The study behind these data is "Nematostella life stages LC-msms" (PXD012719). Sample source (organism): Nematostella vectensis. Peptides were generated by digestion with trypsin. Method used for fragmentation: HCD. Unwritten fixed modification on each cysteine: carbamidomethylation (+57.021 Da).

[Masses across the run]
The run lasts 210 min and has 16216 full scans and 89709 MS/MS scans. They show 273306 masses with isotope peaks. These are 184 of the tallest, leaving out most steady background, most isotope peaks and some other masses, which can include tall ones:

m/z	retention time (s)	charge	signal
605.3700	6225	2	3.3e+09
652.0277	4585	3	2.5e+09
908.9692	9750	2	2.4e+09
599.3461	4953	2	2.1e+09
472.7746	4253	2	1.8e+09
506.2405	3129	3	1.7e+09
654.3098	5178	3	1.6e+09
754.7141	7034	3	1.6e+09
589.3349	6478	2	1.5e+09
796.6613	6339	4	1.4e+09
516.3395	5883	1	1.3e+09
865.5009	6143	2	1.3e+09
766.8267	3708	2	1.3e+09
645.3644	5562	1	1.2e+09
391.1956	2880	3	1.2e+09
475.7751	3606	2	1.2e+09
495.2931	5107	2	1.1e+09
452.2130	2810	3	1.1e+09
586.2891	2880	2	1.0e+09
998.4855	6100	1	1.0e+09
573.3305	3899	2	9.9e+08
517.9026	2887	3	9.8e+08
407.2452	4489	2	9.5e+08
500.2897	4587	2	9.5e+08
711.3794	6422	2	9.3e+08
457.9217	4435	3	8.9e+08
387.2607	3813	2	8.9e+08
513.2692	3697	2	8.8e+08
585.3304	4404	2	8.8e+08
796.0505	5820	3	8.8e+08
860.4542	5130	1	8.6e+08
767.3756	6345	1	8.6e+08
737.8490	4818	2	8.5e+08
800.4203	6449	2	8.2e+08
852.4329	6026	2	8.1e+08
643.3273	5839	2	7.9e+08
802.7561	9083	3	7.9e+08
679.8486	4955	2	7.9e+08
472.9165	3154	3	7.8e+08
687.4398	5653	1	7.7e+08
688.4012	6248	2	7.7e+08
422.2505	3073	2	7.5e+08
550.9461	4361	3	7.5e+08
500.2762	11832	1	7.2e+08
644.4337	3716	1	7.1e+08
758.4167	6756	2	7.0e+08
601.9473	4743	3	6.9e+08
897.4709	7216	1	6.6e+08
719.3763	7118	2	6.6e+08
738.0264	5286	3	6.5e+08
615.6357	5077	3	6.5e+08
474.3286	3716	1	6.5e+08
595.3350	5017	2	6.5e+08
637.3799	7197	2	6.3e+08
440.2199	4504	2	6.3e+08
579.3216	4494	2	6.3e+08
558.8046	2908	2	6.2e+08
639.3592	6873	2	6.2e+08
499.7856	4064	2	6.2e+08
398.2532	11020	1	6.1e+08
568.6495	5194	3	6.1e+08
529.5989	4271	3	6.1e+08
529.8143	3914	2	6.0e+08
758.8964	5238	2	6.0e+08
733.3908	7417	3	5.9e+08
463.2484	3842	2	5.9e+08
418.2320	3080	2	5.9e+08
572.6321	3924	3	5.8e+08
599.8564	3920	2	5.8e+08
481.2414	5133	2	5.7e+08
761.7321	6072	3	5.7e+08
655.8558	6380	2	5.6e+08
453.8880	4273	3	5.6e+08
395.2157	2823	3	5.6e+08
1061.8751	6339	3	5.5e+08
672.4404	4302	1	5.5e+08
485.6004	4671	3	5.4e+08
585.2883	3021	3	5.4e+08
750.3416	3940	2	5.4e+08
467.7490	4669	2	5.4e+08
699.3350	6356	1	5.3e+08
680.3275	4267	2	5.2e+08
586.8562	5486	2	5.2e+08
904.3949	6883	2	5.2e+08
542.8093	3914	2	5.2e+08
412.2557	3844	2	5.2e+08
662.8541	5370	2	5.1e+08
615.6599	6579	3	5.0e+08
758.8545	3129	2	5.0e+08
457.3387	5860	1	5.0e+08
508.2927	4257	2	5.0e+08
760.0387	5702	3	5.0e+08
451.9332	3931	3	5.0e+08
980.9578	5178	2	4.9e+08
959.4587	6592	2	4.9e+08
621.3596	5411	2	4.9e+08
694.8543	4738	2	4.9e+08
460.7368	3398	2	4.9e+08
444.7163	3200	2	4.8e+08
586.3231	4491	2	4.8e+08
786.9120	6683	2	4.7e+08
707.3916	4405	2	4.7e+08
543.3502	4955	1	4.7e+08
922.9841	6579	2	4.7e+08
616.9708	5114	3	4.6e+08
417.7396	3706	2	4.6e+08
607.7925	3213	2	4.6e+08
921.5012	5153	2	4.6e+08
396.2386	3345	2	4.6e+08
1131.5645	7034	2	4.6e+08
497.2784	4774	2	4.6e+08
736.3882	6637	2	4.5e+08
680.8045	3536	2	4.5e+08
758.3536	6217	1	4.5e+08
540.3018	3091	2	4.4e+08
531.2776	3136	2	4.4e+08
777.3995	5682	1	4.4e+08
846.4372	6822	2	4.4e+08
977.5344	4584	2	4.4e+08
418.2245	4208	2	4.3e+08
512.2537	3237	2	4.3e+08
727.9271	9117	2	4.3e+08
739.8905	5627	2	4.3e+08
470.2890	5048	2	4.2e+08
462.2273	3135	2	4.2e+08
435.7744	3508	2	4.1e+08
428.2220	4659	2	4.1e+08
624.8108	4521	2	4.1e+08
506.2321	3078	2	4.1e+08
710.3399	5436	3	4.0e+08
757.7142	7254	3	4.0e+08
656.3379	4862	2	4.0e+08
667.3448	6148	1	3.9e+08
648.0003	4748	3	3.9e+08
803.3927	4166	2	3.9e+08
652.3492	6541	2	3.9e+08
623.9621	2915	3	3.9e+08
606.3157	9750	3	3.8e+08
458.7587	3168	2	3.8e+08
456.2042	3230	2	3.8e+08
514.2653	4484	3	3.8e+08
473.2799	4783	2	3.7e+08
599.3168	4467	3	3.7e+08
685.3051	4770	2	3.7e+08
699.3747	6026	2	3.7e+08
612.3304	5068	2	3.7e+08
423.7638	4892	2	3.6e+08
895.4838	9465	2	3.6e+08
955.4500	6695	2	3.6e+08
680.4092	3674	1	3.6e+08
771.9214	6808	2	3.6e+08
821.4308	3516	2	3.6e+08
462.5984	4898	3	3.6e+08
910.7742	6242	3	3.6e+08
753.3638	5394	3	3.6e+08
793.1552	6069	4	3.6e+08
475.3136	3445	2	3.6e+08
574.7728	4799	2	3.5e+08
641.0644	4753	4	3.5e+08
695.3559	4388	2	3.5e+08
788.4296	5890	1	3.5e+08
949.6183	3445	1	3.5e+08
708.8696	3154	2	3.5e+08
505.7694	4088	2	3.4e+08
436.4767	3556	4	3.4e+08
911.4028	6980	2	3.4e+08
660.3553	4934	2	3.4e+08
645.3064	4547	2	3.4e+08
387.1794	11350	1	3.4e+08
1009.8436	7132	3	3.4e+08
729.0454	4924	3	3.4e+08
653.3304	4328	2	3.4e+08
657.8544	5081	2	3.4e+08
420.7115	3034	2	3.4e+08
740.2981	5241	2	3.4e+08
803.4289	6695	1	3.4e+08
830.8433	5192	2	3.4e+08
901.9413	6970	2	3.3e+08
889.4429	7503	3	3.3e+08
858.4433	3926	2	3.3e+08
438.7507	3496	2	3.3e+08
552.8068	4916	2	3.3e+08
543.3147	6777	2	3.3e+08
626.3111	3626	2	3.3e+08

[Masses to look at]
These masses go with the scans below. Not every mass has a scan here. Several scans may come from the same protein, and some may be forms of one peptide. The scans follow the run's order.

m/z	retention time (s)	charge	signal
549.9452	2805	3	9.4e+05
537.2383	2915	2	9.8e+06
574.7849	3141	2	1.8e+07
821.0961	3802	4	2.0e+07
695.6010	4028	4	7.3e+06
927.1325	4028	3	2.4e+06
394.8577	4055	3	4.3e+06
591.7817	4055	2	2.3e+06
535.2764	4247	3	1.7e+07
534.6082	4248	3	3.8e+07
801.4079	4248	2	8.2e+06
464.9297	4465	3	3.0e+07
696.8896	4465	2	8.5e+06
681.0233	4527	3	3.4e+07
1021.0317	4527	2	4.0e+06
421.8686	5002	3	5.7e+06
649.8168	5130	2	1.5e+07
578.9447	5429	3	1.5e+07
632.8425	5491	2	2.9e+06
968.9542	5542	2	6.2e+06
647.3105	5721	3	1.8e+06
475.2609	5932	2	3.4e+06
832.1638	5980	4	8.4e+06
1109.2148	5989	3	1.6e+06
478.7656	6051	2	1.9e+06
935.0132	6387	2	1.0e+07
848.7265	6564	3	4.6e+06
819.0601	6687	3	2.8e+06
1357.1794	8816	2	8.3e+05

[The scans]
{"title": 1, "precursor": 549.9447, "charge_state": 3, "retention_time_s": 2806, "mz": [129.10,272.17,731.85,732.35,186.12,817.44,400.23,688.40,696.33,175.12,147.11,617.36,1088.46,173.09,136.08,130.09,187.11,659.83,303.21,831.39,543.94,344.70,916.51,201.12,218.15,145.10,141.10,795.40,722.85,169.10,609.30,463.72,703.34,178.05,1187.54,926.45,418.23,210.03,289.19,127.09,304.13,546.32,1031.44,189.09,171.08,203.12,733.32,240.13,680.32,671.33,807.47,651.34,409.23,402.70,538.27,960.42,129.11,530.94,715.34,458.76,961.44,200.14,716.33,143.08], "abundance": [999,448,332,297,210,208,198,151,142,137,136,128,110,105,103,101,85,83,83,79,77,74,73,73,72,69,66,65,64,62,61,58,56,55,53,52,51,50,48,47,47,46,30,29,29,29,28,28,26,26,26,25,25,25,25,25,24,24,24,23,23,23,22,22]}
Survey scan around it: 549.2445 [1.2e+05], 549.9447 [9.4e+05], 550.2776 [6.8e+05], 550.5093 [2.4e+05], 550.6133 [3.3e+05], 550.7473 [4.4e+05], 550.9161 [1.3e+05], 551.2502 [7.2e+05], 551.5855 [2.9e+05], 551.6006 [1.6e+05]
Peptide: GKGSTGDEVEAAKEAAK
Estimated probability: 99%
Peak assignments: y1-H2O = 129.10; y1-NH3 = 130.09; AA internal = 143.08; y3++ = 145.10; y1 = 147.11; b2-NH3 = 169.10; ST-H2O internal = 171.08; b2 = 186.12; ST internal = 189.09; y2-H2O = 200.14; y2-NH3 = 201.12; y2 = 218.15; y3 = 289.19; y7++ = 344.70; y8++ = 409.23; y4 = 418.23; y9++ = 458.76; y16+++ = 530.94; precursor-H2O+++ = 543.94; y5 = 546.32; y12++ = 609.30; y6 = 617.36; y13++ = 659.83; b14++ = 680.32; y7 = 688.40; y14++ = 703.34; y15-H2O++ = 722.85; y15++ = 731.85; y8 = 817.44; b9 = 831.39; y9 = 916.51; b10 = 960.42

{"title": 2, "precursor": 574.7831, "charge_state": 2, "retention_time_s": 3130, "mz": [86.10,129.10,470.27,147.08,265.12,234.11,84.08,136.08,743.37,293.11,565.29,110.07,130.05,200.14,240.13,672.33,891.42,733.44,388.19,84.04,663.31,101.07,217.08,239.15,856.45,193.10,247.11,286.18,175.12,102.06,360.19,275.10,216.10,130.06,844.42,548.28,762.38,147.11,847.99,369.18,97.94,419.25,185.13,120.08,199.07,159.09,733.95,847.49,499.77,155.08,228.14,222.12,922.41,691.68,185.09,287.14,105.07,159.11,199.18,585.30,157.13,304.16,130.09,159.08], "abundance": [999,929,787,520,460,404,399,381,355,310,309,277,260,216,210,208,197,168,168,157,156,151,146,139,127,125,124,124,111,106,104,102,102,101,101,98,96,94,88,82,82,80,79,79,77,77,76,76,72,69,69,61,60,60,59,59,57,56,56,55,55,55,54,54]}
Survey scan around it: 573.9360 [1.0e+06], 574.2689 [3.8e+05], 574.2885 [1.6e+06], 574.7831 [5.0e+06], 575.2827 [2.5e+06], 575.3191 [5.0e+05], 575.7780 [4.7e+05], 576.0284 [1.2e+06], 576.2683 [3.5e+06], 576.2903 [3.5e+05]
Peptide: EYIASDPTPR
Estimated probability: 99%
Peak assignments: imm. E-H2O = 84.04; imm. L/I = 86.10; a1 = 102.06; imm. Y = 136.08; y1 = 175.12; a2 = 265.12; b2-H2O = 275.10; b2 = 293.11; b3-H2O = 388.19; y4 = 470.27; y5 = 585.30; y6 = 672.33; y7 = 743.37; y8 = 856.45

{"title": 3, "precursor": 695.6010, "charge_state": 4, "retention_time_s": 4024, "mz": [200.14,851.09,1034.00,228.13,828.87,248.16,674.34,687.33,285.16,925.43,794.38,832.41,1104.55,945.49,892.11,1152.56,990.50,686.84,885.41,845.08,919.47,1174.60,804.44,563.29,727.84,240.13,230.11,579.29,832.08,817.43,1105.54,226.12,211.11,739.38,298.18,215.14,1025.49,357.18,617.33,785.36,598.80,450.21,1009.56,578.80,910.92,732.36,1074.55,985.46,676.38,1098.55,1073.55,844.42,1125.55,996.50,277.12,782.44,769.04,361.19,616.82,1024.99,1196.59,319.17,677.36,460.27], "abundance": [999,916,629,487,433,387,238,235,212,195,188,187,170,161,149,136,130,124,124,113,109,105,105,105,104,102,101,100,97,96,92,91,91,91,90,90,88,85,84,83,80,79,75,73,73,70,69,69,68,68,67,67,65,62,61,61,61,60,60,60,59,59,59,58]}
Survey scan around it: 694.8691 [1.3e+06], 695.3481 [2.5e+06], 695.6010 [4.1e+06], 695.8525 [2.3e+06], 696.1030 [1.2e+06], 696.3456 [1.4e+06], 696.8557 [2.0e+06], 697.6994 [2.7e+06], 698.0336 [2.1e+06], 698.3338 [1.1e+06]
Peptide: NLGLGEKPSLISDEEAEEKYRGDTK at M+1
Estimated probability: 99%
Peak assignments: a2 = 200.14; b2-NH3 = 211.11; b2 = 228.13; y2 = 248.16; b3 = 285.16; PSL internal = 298.18; GLGE internal = 357.18; y6-H2O++ = 361.19; y10++ = 598.80; y12++ = 727.84; y19+++ = 732.36; y6 = 739.38; y13++ = 785.36; y21+++ = 794.38; y14++ = 828.87; y22+++ = 832.08; y22+++ isotope = 832.41; b23+++ = 844.42; y23+++ = 851.09; y15++ = 885.41; y17++ = 985.46; y8 = 996.50; b10 = 1009.56; y18-H2O++ = 1024.99; y18-NH3++ = 1025.49; y18++ = 1034.00; y9 = 1125.55; y10 = 1196.59

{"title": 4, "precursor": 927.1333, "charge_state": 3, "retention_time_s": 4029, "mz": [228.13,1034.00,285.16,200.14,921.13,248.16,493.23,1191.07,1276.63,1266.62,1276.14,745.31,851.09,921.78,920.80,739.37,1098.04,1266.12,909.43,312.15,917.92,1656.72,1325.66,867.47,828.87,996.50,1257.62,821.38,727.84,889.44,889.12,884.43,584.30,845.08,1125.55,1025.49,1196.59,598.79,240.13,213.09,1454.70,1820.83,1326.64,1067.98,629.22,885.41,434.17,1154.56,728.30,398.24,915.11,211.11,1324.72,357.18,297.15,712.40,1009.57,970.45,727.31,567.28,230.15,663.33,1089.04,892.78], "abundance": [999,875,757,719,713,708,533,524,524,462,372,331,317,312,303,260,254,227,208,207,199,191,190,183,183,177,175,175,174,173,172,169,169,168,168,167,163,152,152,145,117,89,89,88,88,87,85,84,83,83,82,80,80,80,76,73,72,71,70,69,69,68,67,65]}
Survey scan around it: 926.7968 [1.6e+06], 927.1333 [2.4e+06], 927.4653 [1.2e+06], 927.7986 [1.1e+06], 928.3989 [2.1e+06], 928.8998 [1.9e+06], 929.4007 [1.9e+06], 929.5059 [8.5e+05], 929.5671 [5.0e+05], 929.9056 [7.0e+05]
Peptide: NLGLGEKPSLISDEEAEEKYRGDTK at M+1
Estimated probability: 99%
Peak assignments: a2 = 200.14; b2-NH3 = 211.11; b2 = 228.13; y2-H2O = 230.15; y2 = 248.16; b3 = 285.16; GLGE internal = 357.18; b4 = 398.24; b6-NH3 = 567.28; b6 = 584.30; y10++ = 598.79; y11++ = 663.33; b7 = 712.40; y12++ = 727.84; y6 = 739.37; y14++ = 828.87; y23+++ = 851.09; y7 = 867.47; y15++ = 885.41; precursor-H2O+++ = 920.80; precursor-NH3+++ = 921.13; y8 = 996.50; b10 = 1009.57; y18-NH3++ = 1025.49; y18++ = 1034.00; y19-H2O++ = 1089.04; y19++ = 1098.04; y9 = 1125.55; y21++ = 1191.07; y10 = 1196.59; b23++ = 1266.12; b23++ isotope = 1266.62; y23++ = 1276.14; b13 = 1324.72; y14 = 1656.72

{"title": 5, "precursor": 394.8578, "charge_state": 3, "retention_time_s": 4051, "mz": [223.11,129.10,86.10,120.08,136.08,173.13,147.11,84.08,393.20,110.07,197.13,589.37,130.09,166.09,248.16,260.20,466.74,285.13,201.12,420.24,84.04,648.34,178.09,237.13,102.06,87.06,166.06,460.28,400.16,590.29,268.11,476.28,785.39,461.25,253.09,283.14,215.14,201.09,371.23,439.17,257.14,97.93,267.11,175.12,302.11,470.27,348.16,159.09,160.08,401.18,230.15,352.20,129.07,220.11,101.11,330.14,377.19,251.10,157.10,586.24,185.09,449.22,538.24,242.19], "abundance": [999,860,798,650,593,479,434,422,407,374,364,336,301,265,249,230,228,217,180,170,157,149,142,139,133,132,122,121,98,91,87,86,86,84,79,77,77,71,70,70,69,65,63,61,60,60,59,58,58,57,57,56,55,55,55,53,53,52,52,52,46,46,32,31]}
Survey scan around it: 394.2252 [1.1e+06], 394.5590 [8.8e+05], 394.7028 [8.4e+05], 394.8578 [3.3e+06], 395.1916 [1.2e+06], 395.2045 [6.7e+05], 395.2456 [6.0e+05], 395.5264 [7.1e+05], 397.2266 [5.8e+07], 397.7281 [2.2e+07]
Peptide: SYFHDWVTK
Estimated probability: 99%
Peak assignments: imm. K-NH3 = 84.08; imm. K = 101.11; imm. H = 110.07; imm. F = 120.08; y1-H2O = 129.10; y1-NH3 = 130.09; imm. Y = 136.08; y1 = 147.11; imm. W = 159.09; a2 = 223.11; y2-H2O = 230.15; y2 = 248.16; b2 = 251.10; y6++ = 393.20; FHD internal = 400.16; HDW internal = 439.17; y7++ = 466.74; HDWV internal = 538.24; FHDW internal = 586.24; y5 = 648.34; y6 = 785.39

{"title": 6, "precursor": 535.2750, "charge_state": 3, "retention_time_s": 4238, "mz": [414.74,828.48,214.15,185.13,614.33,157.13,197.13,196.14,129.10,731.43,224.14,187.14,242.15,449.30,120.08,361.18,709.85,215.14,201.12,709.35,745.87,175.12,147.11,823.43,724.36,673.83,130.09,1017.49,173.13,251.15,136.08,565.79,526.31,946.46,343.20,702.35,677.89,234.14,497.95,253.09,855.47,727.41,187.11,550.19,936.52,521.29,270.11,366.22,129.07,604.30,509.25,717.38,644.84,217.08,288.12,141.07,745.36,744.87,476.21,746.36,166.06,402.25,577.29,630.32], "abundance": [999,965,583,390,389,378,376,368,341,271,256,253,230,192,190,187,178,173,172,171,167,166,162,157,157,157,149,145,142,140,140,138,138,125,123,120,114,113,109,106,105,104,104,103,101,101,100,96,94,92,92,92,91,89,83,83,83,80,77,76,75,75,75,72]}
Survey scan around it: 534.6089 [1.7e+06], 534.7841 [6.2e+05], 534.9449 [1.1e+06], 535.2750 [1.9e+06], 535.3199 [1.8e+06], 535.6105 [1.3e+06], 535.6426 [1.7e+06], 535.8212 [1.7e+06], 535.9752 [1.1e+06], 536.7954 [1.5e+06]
Peptide: LAASELANDIKDGER at M+2
Estimated probability: 99%
Peak assignments: a2 = 157.13; y1 = 175.12; b2 = 185.13; ASE-H2O internal = 270.11; ASE internal = 288.12; b4 = 343.20; y3 = 361.18; y4 = 476.21; y9++ = 509.25; y10++ = 565.79; y5 = 604.30; y11++ = 630.32; y12++ = 673.83; y13++ = 709.35; y13++ isotope = 709.85; y6 = 717.38; y14++ = 744.87; y8 = 946.46; y9 = 1017.49

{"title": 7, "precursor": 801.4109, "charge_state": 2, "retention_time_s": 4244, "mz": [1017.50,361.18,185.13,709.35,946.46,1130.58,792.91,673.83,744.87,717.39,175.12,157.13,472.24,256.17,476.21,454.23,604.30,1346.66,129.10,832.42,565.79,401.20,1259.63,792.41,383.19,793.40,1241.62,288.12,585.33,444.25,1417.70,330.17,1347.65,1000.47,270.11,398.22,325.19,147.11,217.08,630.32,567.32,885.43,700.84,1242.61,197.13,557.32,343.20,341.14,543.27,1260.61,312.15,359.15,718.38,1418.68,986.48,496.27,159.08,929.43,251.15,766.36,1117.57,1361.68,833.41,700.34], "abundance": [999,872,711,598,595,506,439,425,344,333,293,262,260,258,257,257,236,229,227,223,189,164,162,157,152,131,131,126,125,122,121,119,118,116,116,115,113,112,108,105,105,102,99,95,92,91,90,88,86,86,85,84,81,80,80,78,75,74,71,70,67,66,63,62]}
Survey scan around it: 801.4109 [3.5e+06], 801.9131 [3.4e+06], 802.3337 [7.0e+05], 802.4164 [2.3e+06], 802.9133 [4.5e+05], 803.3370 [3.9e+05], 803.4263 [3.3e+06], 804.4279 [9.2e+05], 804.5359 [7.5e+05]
Peptide: LAASELANDIKDGER
Estimated probability: 99%
Peak assignments: a2 = 157.13; AS internal = 159.08; y1 = 175.12; b2 = 185.13; SE internal = 217.08; b3 = 256.17; ASE-H2O internal = 270.11; ASE internal = 288.12; SEL-H2O internal = 312.15; b4-H2O = 325.19; SEL internal = 330.17; b4 = 343.20; AASE internal = 359.15; y3 = 361.18; ASEL internal = 401.20; a5 = 444.25; b5-H2O = 454.23; b5 = 472.24; y4 = 476.21; y10++ = 565.79; b6-H2O = 567.32; b6 = 585.33; y5 = 604.30; y11++ = 630.32; y12++ = 673.83; y13-H2O++ = 700.34; y13-NH3++ = 700.84; y13++ = 709.35; y6 = 717.39; y14++ = 744.87; precursor-H2O++ = 792.41; y7 = 832.42; b9 = 885.43; y8-NH3 = 929.43; y8 = 946.46; y9-NH3 = 1000.47; y9 = 1017.50; y10 = 1130.58; y11-NH3 = 1242.61; y11 = 1259.63; y12 = 1346.66; y13 = 1417.70

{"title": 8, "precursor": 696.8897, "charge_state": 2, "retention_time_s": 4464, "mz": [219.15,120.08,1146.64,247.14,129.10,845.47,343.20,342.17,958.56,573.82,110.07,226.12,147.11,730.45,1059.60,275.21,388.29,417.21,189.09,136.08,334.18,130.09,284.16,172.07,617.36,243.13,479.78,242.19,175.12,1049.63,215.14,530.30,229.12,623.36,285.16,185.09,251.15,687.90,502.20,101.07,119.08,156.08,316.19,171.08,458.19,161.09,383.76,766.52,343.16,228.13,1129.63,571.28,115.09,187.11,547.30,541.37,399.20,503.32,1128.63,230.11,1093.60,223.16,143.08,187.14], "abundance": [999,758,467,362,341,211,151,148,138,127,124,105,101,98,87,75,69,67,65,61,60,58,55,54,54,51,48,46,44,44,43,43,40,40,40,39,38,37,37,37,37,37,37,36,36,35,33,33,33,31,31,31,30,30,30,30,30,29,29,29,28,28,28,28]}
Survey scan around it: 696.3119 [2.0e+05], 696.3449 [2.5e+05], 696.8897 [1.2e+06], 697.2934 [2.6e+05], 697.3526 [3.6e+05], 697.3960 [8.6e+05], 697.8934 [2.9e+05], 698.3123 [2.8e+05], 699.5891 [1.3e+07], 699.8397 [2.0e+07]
Peptide: FVSTLDLNDIKK
Estimated probability: 99%
Peak assignments: imm. F = 120.08; y1-H2O = 129.10; y1-NH3 = 130.09; y1 = 147.11; ST-CO internal = 161.09; ST-H2O internal = 171.08; VS internal = 187.11; TL-CO internal = 187.14; ST internal = 189.09; TL internal = 215.14; a2 = 219.15; LN internal = 228.13; LD internal = 229.12; IK internal = 242.19; b2 = 247.14; y2 = 275.21; b3 = 334.18; DLN internal = 343.16; y3 = 388.29; DLND internal = 458.19; y8++ = 479.78; y4 = 503.32; y9++ = 530.30; y10++ = 573.82; y5 = 617.36; y11++ = 623.36; y6 = 730.45; y7 = 845.47; y8 = 958.56; y9 = 1059.60; y10-H2O = 1128.63; y10-H2O isotope = 1129.63; y10 = 1146.64

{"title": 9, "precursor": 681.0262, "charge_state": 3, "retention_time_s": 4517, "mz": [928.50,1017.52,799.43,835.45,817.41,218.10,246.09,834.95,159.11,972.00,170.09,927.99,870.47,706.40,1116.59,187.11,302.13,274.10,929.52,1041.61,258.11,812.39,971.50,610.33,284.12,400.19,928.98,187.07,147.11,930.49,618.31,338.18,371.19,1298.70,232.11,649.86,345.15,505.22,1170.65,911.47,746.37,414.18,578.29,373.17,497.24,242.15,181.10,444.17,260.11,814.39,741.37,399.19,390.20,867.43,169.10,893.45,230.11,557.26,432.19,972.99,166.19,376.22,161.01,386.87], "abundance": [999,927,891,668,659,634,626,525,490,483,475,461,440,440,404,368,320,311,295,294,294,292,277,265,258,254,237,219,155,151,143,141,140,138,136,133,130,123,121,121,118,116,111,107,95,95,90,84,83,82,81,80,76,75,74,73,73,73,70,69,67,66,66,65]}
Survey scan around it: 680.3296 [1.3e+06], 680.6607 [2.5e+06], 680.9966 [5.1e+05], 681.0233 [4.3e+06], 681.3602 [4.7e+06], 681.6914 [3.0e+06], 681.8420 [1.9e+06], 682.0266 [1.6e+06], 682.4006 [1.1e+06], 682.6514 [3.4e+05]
Peptide: VSDAAGEIQEIGERPLTQK
Estimated probability: 99%
Peak assignments: y1 = 147.11; a2 = 159.11; b2-H2O = 169.10; b2 = 187.11; DAA internal = 258.11; SDA internal = 274.10; b3-H2O = 284.12; b3 = 302.13; EIQ internal = 371.19; b4 = 373.17; y3 = 376.22; y11++ = 649.86; y12++ = 706.40; y14++ = 799.43; y15++ = 834.95; y15++ isotope = 835.45; y16++ = 870.47; y17++ = 927.99; y18++ = 971.50; y18++ isotope = 972.00; y9 = 1041.61; y10 = 1170.65; y11 = 1298.70

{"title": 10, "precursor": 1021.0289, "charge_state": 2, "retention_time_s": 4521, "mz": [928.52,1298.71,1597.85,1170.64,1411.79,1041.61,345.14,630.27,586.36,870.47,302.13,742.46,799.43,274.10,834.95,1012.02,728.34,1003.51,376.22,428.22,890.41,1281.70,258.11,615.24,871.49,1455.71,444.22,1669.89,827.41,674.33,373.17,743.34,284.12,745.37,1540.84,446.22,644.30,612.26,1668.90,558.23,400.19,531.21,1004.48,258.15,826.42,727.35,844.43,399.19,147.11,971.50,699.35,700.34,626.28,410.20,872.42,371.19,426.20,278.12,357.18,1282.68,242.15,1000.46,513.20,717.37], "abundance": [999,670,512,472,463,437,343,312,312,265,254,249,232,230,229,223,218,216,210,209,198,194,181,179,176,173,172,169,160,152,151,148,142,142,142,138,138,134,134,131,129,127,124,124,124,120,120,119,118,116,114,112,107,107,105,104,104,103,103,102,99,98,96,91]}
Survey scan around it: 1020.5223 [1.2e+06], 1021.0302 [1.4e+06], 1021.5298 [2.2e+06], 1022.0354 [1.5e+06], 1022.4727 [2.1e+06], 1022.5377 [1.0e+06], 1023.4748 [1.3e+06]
The same neutral mass as scan 9, in a different charge state and at about the same time. Shared peaks include that scan's y3, y9, y10, y11, y14++, y15++, y16++ and y18++.
Peptide: VSDAAGEIQEIGERPLTQK
Estimated probability: 99%
Peak assignments: y1 = 147.11; IQ internal = 242.15; QE internal = 258.11; y2-NH3 = 258.15; SDA internal = 274.10; b3-H2O = 284.12; b3 = 302.13; SDAA internal = 345.14; EIQ internal = 371.19; b4 = 373.17; y3 = 376.22; b5-H2O = 426.20; GEIQ internal = 428.22; y5 = 586.36; b7-H2O = 612.26; b7 = 630.27; y6 = 742.46; y14++ = 799.43; y15++ = 834.95; y16++ = 870.47; y8 = 928.52; y18++ = 971.50; b10 = 1000.46; precursor-H2O++ = 1012.02; y9 = 1041.61; y10 = 1170.64; y11 = 1298.71; y12 = 1411.79; b14 = 1455.71; y13 = 1540.84; y14 = 1597.85; y15 = 1668.90

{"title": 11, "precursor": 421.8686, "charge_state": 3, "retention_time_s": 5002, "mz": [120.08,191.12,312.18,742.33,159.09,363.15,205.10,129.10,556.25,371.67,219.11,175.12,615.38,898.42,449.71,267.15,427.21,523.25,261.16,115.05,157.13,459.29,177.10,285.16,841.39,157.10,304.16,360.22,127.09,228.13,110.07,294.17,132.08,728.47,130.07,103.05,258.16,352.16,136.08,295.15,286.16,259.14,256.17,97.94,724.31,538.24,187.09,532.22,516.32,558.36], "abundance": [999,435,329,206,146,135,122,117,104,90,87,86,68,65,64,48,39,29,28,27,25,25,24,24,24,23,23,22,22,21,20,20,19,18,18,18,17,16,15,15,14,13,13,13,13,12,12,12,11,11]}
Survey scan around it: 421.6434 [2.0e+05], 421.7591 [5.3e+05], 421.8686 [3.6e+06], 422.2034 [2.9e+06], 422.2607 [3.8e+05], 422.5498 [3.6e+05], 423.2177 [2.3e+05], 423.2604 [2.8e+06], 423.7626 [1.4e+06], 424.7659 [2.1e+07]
Peptide: AFFGVWEDHR
Estimated probability: 99%
Peak assignments: imm. H = 110.07; imm. F = 120.08; GV-CO internal = 129.10; GV internal = 157.10; imm. W = 159.09; y1 = 175.12; FG-CO internal = 177.10; a2 = 191.12; FG internal = 205.10; b2 = 219.11; VW-CO internal = 258.16; VW internal = 286.16; y2-H2O = 294.17; y2-NH3 = 295.15; FGV internal = 304.16; y2 = 312.18; FFG internal = 352.16; y5-NH3++ = 363.15; y5++ = 371.67; y3 = 427.21; y7++ = 449.71; y8++ = 523.25; y4-H2O = 538.24; y4 = 556.25; y5-H2O = 724.31; y5 = 742.33; y6 = 841.39; y7 = 898.42

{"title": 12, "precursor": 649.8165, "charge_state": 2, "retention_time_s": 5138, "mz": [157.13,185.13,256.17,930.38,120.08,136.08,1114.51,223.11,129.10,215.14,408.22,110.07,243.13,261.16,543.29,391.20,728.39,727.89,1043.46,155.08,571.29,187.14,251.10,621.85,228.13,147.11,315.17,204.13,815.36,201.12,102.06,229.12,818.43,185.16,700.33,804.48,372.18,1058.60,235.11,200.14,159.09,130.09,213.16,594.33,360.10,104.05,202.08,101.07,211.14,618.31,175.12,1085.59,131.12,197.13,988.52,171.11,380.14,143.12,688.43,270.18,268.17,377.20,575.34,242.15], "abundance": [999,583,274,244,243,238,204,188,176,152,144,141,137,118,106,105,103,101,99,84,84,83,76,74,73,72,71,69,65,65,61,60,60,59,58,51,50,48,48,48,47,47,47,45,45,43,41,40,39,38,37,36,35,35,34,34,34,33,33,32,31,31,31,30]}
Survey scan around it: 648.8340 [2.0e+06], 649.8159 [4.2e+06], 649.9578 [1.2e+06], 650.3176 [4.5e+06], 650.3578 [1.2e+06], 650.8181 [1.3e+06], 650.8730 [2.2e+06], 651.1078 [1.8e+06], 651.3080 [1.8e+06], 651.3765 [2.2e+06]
Peptide: AIAIDDEYFGGK
Estimated probability: 99%
Peak assignments: imm. E = 102.06; imm. F = 120.08; y1-H2O = 129.10; y1-NH3 = 130.09; imm. Y = 136.08; y1 = 147.11; a2 = 157.13; b2 = 185.13; ID-CO internal = 201.12; y2 = 204.13; ID internal = 229.12; b3 = 256.17; y3 = 261.16; DDE internal = 360.10; y4-NH3 = 391.20; y4 = 408.22; y5 = 571.29; y6 = 700.33; y7 = 815.36; y8 = 930.38; y9 = 1043.46; y10 = 1114.51

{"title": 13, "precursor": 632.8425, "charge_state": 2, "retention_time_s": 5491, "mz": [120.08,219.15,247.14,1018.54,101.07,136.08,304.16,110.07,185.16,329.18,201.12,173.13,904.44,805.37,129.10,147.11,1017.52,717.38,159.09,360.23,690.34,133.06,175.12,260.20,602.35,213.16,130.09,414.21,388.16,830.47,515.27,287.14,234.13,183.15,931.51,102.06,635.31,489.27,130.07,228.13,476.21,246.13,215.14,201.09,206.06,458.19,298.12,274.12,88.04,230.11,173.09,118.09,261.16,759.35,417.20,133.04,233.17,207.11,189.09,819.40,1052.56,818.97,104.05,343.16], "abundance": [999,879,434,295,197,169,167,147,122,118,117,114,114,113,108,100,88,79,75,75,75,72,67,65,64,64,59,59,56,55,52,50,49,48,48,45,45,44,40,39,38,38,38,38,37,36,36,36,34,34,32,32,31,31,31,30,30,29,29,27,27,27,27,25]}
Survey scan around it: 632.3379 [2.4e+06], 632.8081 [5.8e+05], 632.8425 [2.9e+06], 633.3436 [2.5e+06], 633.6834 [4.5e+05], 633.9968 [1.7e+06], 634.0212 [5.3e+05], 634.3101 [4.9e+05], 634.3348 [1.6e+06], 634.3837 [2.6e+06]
Against scan 8, the neutral mass is about 128.09 Da lighter. Shared peaks include that scan's b2 and y1. Moved by the same mass: that scan's y3 to 260.20 (y2 here), y5 to 489.27 (y4 here), y6 to 602.35 (y5 here), y7 to 717.38 (y6 here), y8 to 830.47 (y7 here).
Peptide: FVSTLDLNDIK
Estimated probability: 99%
Peak assignments: imm. D = 88.04; imm. F = 120.08; y1-H2O = 129.10; y1-NH3 = 130.09; y1 = 147.11; ST internal = 189.09; TL internal = 215.14; a2 = 219.15; LN internal = 228.13; b2 = 247.14; y2 = 260.20; DLN internal = 343.16; DLND internal = 458.19; y4 = 489.27; y5 = 602.35; y6 = 717.38; y7 = 830.47; y8 = 931.51; y9 = 1018.54

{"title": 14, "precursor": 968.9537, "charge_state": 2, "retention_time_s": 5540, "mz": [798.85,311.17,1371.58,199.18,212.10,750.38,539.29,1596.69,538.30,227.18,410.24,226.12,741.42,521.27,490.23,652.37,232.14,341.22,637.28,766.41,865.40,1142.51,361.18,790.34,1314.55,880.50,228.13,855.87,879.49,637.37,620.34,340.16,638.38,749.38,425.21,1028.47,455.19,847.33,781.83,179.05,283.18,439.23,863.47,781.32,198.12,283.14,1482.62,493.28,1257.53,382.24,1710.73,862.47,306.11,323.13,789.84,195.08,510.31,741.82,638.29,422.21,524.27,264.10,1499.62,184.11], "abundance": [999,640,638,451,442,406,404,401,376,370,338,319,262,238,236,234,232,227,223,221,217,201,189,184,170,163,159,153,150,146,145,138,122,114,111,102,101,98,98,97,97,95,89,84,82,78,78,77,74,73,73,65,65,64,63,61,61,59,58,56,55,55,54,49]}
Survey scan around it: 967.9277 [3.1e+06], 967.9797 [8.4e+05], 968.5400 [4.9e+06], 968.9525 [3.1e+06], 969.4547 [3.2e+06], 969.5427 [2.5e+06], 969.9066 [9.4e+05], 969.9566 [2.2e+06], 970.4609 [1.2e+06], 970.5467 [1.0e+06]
Peptide: IINPQGGDNYDLFEEGR
Estimated probability: 99%
Peak assignments: NP-CO internal = 184.11; PQ-CO internal = 198.12; a2 = 199.18; NP internal = 212.10; PQ internal = 226.12; b2 = 227.18; IN internal = 228.13; y2 = 232.14; PQG internal = 283.14; NPQ internal = 340.16; b3 = 341.22; y3 = 361.18; y4 = 490.23; y6 = 750.38; y14-H2O++ = 789.84; y14-NH3++ = 790.34; y14++ = 798.85; y15++ = 855.87; y7 = 865.40; y8 = 1028.47; y9 = 1142.51; y10 = 1257.53; y11 = 1314.55; y12 = 1371.58; y13-NH3 = 1482.62; y13 = 1499.62; y14 = 1596.69; y15 = 1710.73

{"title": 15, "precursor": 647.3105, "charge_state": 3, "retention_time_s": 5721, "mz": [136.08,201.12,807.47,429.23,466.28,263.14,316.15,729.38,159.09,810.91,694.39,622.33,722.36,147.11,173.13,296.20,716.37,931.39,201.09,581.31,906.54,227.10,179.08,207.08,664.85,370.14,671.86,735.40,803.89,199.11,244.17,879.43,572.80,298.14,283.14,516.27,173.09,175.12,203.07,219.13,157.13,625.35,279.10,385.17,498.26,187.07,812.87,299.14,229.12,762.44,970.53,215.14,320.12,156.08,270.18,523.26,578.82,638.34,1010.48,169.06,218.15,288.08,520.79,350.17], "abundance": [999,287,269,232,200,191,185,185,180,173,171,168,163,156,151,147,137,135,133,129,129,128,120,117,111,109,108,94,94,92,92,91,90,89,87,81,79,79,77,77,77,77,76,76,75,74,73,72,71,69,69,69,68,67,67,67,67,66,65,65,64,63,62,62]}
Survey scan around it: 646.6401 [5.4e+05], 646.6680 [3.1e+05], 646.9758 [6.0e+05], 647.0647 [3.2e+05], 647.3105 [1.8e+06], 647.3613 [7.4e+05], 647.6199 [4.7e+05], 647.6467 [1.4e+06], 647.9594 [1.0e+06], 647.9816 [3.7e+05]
Peptide: EGFYDGDSYVILDYRK
Estimated probability: 99%
Peak assignments: imm. Y = 136.08; y1 = 147.11; b2-H2O = 169.06; b2 = 187.07; DGD internal = 288.08; SYV internal = 350.17; y3 = 466.28; y9++ = 578.82; y4 = 581.31; y11++ = 664.85; y5 = 694.39; y12++ = 722.36; y13++ = 803.89; y6 = 807.47; y7 = 906.54

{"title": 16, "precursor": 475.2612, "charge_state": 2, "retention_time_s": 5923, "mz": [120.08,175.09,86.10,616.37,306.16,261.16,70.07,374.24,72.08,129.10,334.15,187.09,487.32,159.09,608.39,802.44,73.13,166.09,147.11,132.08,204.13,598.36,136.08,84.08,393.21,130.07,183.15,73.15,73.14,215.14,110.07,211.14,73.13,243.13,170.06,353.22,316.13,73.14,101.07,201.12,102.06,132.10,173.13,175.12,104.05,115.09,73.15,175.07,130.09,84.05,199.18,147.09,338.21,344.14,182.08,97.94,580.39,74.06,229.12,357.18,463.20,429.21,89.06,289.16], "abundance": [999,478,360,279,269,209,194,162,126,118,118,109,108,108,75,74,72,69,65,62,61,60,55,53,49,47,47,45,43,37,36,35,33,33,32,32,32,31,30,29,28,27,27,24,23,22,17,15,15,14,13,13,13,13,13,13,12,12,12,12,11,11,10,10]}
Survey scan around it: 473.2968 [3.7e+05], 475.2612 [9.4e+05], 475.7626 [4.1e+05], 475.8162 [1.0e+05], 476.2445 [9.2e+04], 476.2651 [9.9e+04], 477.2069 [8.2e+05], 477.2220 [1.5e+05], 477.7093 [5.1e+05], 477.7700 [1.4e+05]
Peptide: FWEILGGK
Estimated probability: 99%
Peak assignments: imm. E-H2O = 84.05; imm. K-NH3 = 84.08; imm. L/I = 86.10; imm. E = 102.06; imm. F = 120.08; y1-H2O = 129.10; y1-NH3 = 130.09; y1 = 147.11; imm. W = 159.09; y2 = 204.13; EI-CO internal = 215.14; EI internal = 243.13; y3 = 261.16; a2 = 306.16; WE internal = 316.13; b2 = 334.15; y4 = 374.24; y7-NH3++ = 393.21; WEI internal = 429.21; b3 = 463.20; y5 = 487.32; y6-H2O = 598.36; y6 = 616.37; y7 = 802.44

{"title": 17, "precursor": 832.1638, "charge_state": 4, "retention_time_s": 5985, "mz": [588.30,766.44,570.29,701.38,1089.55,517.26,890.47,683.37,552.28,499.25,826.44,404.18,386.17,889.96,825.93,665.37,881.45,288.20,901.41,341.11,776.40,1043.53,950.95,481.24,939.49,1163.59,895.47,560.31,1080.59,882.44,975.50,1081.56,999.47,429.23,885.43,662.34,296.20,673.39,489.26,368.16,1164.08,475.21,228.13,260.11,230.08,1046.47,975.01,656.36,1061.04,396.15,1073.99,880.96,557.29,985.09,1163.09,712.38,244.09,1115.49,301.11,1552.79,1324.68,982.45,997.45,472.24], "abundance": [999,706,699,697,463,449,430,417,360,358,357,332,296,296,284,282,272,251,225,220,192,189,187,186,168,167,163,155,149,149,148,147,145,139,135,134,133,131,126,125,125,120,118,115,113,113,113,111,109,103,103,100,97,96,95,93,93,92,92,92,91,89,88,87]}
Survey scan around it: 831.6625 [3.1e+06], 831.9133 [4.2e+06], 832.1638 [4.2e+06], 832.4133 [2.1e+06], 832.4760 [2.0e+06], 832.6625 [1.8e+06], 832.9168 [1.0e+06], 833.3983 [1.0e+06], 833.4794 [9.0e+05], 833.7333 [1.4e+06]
Peptide: LTVDLDNNNFGGDAVQVEVNEGKEPPHFLR at M+2
Estimated probability: 98%
Peak assignments: GGD internal = 230.08; GDA internal = 244.09; y2 = 288.20; b3-H2O = 296.20; NEG internal = 301.11; b4 = 429.23; y11++ = 662.34; y6 = 766.44; y13++ = 776.40; y14++ = 825.93; y14++ isotope = 826.44; y15-H2O++ = 880.96; y15-NH3++ = 881.45; b8 = 885.43; y15++ = 889.96; y15++ isotope = 890.47; y7 = 895.47; y16++ = 939.49; y17++ = 975.01; y17++ isotope = 975.50; b9-NH3 = 982.45; b9 = 999.47; y19++ = 1061.04; y9 = 1080.59; y20++ = 1089.55; y21++ = 1163.09; y21++ isotope = 1163.59

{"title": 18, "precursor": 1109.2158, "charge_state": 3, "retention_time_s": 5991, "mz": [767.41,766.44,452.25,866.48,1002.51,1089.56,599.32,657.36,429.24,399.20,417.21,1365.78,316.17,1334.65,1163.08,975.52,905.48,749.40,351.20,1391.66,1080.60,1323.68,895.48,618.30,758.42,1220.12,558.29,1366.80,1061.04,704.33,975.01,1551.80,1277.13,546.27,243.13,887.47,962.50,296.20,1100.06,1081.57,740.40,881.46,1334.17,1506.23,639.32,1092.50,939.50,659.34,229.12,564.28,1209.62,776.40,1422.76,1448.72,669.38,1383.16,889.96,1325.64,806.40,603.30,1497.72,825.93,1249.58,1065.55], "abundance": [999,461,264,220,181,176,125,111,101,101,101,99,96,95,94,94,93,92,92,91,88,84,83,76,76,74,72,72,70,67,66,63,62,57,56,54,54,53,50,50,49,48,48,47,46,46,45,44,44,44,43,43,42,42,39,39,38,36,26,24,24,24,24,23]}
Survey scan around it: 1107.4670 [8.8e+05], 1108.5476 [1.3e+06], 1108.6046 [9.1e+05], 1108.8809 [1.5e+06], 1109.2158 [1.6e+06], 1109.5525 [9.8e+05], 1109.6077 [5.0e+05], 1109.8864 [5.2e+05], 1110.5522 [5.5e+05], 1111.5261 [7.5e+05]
Peptide: LTVDLDNNNFGGDAVQVEVNEGKEPPHFLR at M+2
Estimated probability: 80%
Alternative assignments: LTVDLDN[Deamidated]NNFGGDAVQVEVNEGKEPPHFLR at M+1 - 15%
The 1 Da shift has two readings: isotope or deamidation.
Peak assignments, assuming the first: b3-H2O = 296.20; b4 = 429.24; KEPP internal = 452.25; y5 = 669.38; y6-NH3 = 749.40; y6 = 766.44; y13++ = 776.40; y14++ = 825.93; y15-NH3++ = 881.46; y15++ = 889.96; y7 = 895.48; y16++ = 939.50; y17++ = 975.01; y19++ = 1061.04; y9 = 1080.60; y20++ = 1089.56; y21++ = 1163.08; y10 = 1209.62; y22++ = 1220.12; y23++ = 1277.13; y11 = 1323.68; y24-NH3++ = 1325.64; y24++ = 1334.17; y25-NH3++ = 1383.16; y25++ = 1391.66; y12 = 1422.76; y13 = 1551.80

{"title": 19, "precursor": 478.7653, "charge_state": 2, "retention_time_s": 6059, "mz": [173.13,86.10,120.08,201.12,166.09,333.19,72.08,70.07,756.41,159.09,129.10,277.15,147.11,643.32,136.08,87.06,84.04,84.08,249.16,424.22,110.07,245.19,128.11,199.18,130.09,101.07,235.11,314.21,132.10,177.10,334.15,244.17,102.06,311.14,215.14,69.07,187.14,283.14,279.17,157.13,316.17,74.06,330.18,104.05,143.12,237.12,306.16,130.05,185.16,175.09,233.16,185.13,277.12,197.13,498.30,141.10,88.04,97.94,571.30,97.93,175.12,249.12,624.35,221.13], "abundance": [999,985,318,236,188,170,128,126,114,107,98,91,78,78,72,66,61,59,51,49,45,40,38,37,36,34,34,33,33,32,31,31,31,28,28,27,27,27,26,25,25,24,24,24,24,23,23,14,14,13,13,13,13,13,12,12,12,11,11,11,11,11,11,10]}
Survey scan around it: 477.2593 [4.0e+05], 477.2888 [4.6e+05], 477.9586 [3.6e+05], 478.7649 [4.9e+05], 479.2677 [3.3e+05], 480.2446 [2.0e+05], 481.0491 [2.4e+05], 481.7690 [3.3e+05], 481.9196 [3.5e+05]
Peptide: SIIYFWK
Estimated probability: 85%
Peak assignments: imm. K-NH3 = 84.08; imm. L/I = 86.10; imm. F = 120.08; y1-H2O = 129.10; y1-NH3 = 130.09; imm. Y = 136.08; y1 = 147.11; imm. W = 159.09; a2 = 173.13; b2 = 201.12; IY-CO internal = 249.16; IY internal = 277.15; YF-CO internal = 283.14; FW-CO internal = 306.16; YF internal = 311.14; b3 = 314.21; y2-NH3 = 316.17; y2 = 333.19; FW internal = 334.15; IYF internal = 424.22; y4 = 643.32; y5 = 756.41

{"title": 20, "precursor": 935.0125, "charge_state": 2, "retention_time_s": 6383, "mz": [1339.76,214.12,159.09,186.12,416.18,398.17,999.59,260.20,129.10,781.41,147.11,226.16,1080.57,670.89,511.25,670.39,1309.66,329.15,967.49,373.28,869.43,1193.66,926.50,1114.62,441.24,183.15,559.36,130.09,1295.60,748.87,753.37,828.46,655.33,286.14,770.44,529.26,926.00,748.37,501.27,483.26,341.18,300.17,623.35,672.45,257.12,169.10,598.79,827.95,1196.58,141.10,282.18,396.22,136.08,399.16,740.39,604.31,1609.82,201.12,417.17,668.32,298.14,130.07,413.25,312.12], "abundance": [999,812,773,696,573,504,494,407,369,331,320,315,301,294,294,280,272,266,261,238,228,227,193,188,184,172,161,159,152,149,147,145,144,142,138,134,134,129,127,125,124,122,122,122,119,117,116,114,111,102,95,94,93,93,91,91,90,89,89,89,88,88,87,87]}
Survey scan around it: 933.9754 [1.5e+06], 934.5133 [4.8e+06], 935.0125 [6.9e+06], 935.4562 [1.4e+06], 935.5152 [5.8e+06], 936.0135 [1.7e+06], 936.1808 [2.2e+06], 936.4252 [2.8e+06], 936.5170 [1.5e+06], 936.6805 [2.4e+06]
Peptide: NVDSLPKDPTELWLIK at M+1
Estimated probability: 99%
Peak assignments: y1-H2O = 129.10; y1-NH3 = 130.09; y1 = 147.11; imm. W = 159.09; a2 = 186.12; SL internal = 201.12; b2 = 214.12; PK internal = 226.16; y2 = 260.20; LW internal = 300.17; b3-NH3 = 312.12; b3 = 329.15; PKD internal = 341.18; y3 = 373.28; b4-H2O = 398.17; LWL internal = 413.25; b4 = 416.18; a5 = 501.27; b5-H2O = 511.25; b5 = 529.26; y4 = 559.36; b11++ = 598.79; b12++ = 655.33; PKDPTE internal = 668.32; y11++ = 670.39; y11++ isotope = 670.89; y5 = 672.45; PTELWL internal = 740.39; b13++ = 748.37; b13++ isotope = 748.87; y13++ = 770.44; y14++ = 827.95; y14++ isotope = 828.46; b8 = 869.43; precursor-NH3++ = 926.00; precursor-NH3++ isotope = 926.50; y8 = 999.59; y9 = 1114.62; b11 = 1196.58; b12 = 1309.66; y11 = 1339.76

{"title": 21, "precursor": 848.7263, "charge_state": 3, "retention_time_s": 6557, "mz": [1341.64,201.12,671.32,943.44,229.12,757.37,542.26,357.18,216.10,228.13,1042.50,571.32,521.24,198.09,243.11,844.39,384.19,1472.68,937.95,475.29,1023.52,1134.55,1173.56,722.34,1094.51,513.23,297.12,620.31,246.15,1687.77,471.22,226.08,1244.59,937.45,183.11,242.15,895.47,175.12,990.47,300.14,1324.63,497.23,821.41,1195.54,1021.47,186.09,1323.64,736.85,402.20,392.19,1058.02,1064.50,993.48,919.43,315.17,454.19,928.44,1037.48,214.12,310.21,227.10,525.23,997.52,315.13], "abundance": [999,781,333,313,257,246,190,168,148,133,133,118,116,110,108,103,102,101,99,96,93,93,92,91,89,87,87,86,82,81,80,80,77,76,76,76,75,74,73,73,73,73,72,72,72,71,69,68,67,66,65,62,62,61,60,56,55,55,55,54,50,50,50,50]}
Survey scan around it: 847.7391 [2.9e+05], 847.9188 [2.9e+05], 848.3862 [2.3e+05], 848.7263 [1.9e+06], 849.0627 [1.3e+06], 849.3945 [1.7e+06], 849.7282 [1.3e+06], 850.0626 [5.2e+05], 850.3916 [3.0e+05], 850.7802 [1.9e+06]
Peptide: DLQNAESVNTMPAMVWHVENMK
Estimated probability: 99%
Peak assignments: NA internal = 186.09; NT-H2O internal = 198.09; a2 = 201.12; VN internal = 214.12; NT internal = 216.10; b2 = 229.12; LQ internal = 242.15; QN internal = 243.11; NAE-H2O internal = 297.12; MPA internal = 300.14; NAE internal = 315.13; VNT internal = 315.17; b3 = 357.18; y3 = 392.19; SVNT internal = 402.20; b4-NH3 = 454.19; b4 = 471.22; y4 = 521.24; b5-NH3 = 525.23; b5 = 542.26; y5 = 620.31; y11++ = 671.32; PAMVWH internal = 722.34; y12++ = 736.85; y6 = 757.37; y14++ = 844.39; y16-H2O++ = 928.44; y7 = 943.44; y18++ = 1037.48; y8 = 1042.50; y19++ = 1094.51; y9 = 1173.56; y10 = 1244.59; y11-H2O = 1323.64; y11-NH3 = 1324.63; y11 = 1341.64; y12 = 1472.68; y14 = 1687.77

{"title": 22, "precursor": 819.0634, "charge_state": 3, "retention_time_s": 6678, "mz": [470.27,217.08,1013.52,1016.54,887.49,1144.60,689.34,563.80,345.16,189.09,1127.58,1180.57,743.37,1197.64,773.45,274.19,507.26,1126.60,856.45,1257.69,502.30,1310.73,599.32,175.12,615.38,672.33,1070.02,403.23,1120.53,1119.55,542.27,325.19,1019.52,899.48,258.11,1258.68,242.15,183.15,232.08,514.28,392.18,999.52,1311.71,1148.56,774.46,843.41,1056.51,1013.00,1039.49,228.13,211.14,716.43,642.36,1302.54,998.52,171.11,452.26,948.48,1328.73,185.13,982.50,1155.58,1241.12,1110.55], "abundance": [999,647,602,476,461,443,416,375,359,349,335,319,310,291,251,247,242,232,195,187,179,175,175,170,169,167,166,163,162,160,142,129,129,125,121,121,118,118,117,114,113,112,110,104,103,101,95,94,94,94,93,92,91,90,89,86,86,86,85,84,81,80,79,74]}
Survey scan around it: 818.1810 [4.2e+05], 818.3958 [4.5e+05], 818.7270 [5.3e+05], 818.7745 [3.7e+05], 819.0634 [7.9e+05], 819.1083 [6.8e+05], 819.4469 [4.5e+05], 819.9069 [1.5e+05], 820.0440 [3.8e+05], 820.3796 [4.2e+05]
Peptide: SEVDETQEFIKEYIASDPTPR at M+1
Estimated probability: 90%
Peak assignments: y1 = 175.12; a2 = 189.09; b2 = 217.08; y4-H2O = 452.26; y4 = 470.27; y6 = 672.33; y7 = 743.37; y8 = 856.45; y9 = 1019.52; y18++ = 1070.02; y19-H2O++ = 1110.55; y19++ = 1119.55; y10 = 1148.56

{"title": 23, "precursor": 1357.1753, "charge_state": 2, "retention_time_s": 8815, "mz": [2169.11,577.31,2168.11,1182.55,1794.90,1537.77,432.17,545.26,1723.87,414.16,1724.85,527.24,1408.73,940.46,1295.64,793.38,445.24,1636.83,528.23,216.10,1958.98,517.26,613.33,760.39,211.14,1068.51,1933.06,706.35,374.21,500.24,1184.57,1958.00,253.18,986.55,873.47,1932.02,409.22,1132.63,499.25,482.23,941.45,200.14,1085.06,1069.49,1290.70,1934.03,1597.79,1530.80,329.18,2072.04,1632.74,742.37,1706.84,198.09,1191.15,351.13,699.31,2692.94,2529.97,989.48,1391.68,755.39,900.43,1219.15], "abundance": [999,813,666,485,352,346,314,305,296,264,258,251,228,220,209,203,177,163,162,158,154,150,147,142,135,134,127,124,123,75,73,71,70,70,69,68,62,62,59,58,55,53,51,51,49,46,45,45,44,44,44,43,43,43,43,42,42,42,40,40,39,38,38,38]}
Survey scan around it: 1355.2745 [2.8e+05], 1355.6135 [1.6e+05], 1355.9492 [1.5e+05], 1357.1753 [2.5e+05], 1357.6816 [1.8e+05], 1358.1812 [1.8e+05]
Peptide: ESTNIPLYASVELINQFSEPASFR at M+1
Estimated probability: 99%
Peak assignments: TN-H2O internal = 198.09; IP internal = 211.14; TN internal = 216.10; TNI internal = 329.18; PLY internal = 374.21; y3 = 409.22; b4-H2O = 414.16; b4 = 432.17; PLYA internal = 445.24; a5 = 517.26; b5-H2O = 527.24; b5-NH3 = 528.23; b5 = 545.26; y5 = 577.31; y6 = 706.35; b7 = 755.39; y13-H2O++ = 760.39; y7 = 793.38; b8-H2O = 900.43; y8 = 940.46; b9 = 989.48; y9 = 1068.51; y10 = 1182.55; y11 = 1295.64; y12-NH3 = 1391.68; y12 = 1408.73; b14 = 1530.80; y13 = 1537.77; y14 = 1636.83; y15-NH3 = 1706.84; y15 = 1723.87; y16 = 1794.90; y17 = 1958.00; y19 = 2168.11; y19 isotope = 2169.11

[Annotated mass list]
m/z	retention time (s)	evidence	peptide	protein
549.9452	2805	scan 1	GKGSTGDEVEAAKEAAK	HP domain-containing protein (A7RY13)
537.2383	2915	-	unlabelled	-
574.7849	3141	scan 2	EYIASDPTPR	HP domain-containing protein (A7RY13)
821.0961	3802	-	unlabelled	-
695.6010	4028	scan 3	NLGLGEKPSLISDEEAEEKYRGDTK at M+1	HP domain-containing protein (A7RY13)
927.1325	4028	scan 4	NLGLGEKPSLISDEEAEEKYRGDTK at M+1	HP domain-containing protein (A7RY13)
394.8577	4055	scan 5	SYFHDWVTK	HP domain-containing protein (A7RY13)
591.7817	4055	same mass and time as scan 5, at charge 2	SYFHDWVTK	HP domain-containing protein (A7RY13)
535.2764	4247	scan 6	LAASELANDIKDGER at M+2	HP domain-containing protein (A7RY13)
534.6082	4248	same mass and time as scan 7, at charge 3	LAASELANDIKDGER	HP domain-containing protein (A7RY13)
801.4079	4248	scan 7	LAASELANDIKDGER	HP domain-containing protein (A7RY13)
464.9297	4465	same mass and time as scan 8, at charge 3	FVSTLDLNDIKK	HP domain-containing protein (A7RY13)
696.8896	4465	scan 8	FVSTLDLNDIKK	HP domain-containing protein (A7RY13)
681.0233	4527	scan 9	VSDAAGEIQEIGERPLTQK	HP domain-containing protein (A7RY13)
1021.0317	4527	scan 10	VSDAAGEIQEIGERPLTQK	HP domain-containing protein (A7RY13)
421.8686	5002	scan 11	AFFGVWEDHR	HP domain-containing protein (A7RY13)
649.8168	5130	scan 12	AIAIDDEYFGGK	HP domain-containing protein (A7RY13)
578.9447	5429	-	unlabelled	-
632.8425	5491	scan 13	FVSTLDLNDIK	HP domain-containing protein (A7RY13)
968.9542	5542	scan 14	IINPQGGDNYDLFEEGR	HP domain-containing protein (A7RY13)
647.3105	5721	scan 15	EGFYDGDSYVILDYRK	HP domain-containing protein (A7RY13)
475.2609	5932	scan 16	FWEILGGK	HP domain-containing protein (A7RY13)
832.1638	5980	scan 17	LTVDLDNNNFGGDAVQVEVNEGKEPPHFLR at M+2	HP domain-containing protein (A7RY13)
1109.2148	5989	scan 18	LTVDLDNNNFGGDAVQVEVNEGKEPPHFLR at M+2 (uncertain)	HP domain-containing protein (A7RY13)
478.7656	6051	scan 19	SIIYFWK	HP domain-containing protein (A7RY13)
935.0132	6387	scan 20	NVDSLPKDPTELWLIK at M+1	HP domain-containing protein (A7RY13)
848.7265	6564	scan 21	DLQNAESVNTMPAMVWHVENMK	HP domain-containing protein (A7RY13)
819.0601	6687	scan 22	SEVDETQEFIKEYIASDPTPR at M+1	HP domain-containing protein (A7RY13)
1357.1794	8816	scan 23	ESTNIPLYASVELINQFSEPASFR at M+1	HP domain-containing protein (A7RY13)

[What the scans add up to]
- Scans 1, 2, 3, 4, 5, 6, 7, 8, 9, 10, 11, 12, 13, 14, 15, 16, 17, 18, 19, 20, 21, 22 and 23: 19 peptides of HP domain-containing protein (NEMVEDRAFT_v1g203827, A7RY13). These scans cover residues 96-117, 128-143, 173-184, 226-241, 287-301, 309-320, 339-363, 367-385, 394-426, 519-525, 540-569, 636-669, 674-681, 748-768 and 789-798 of its 895 residues.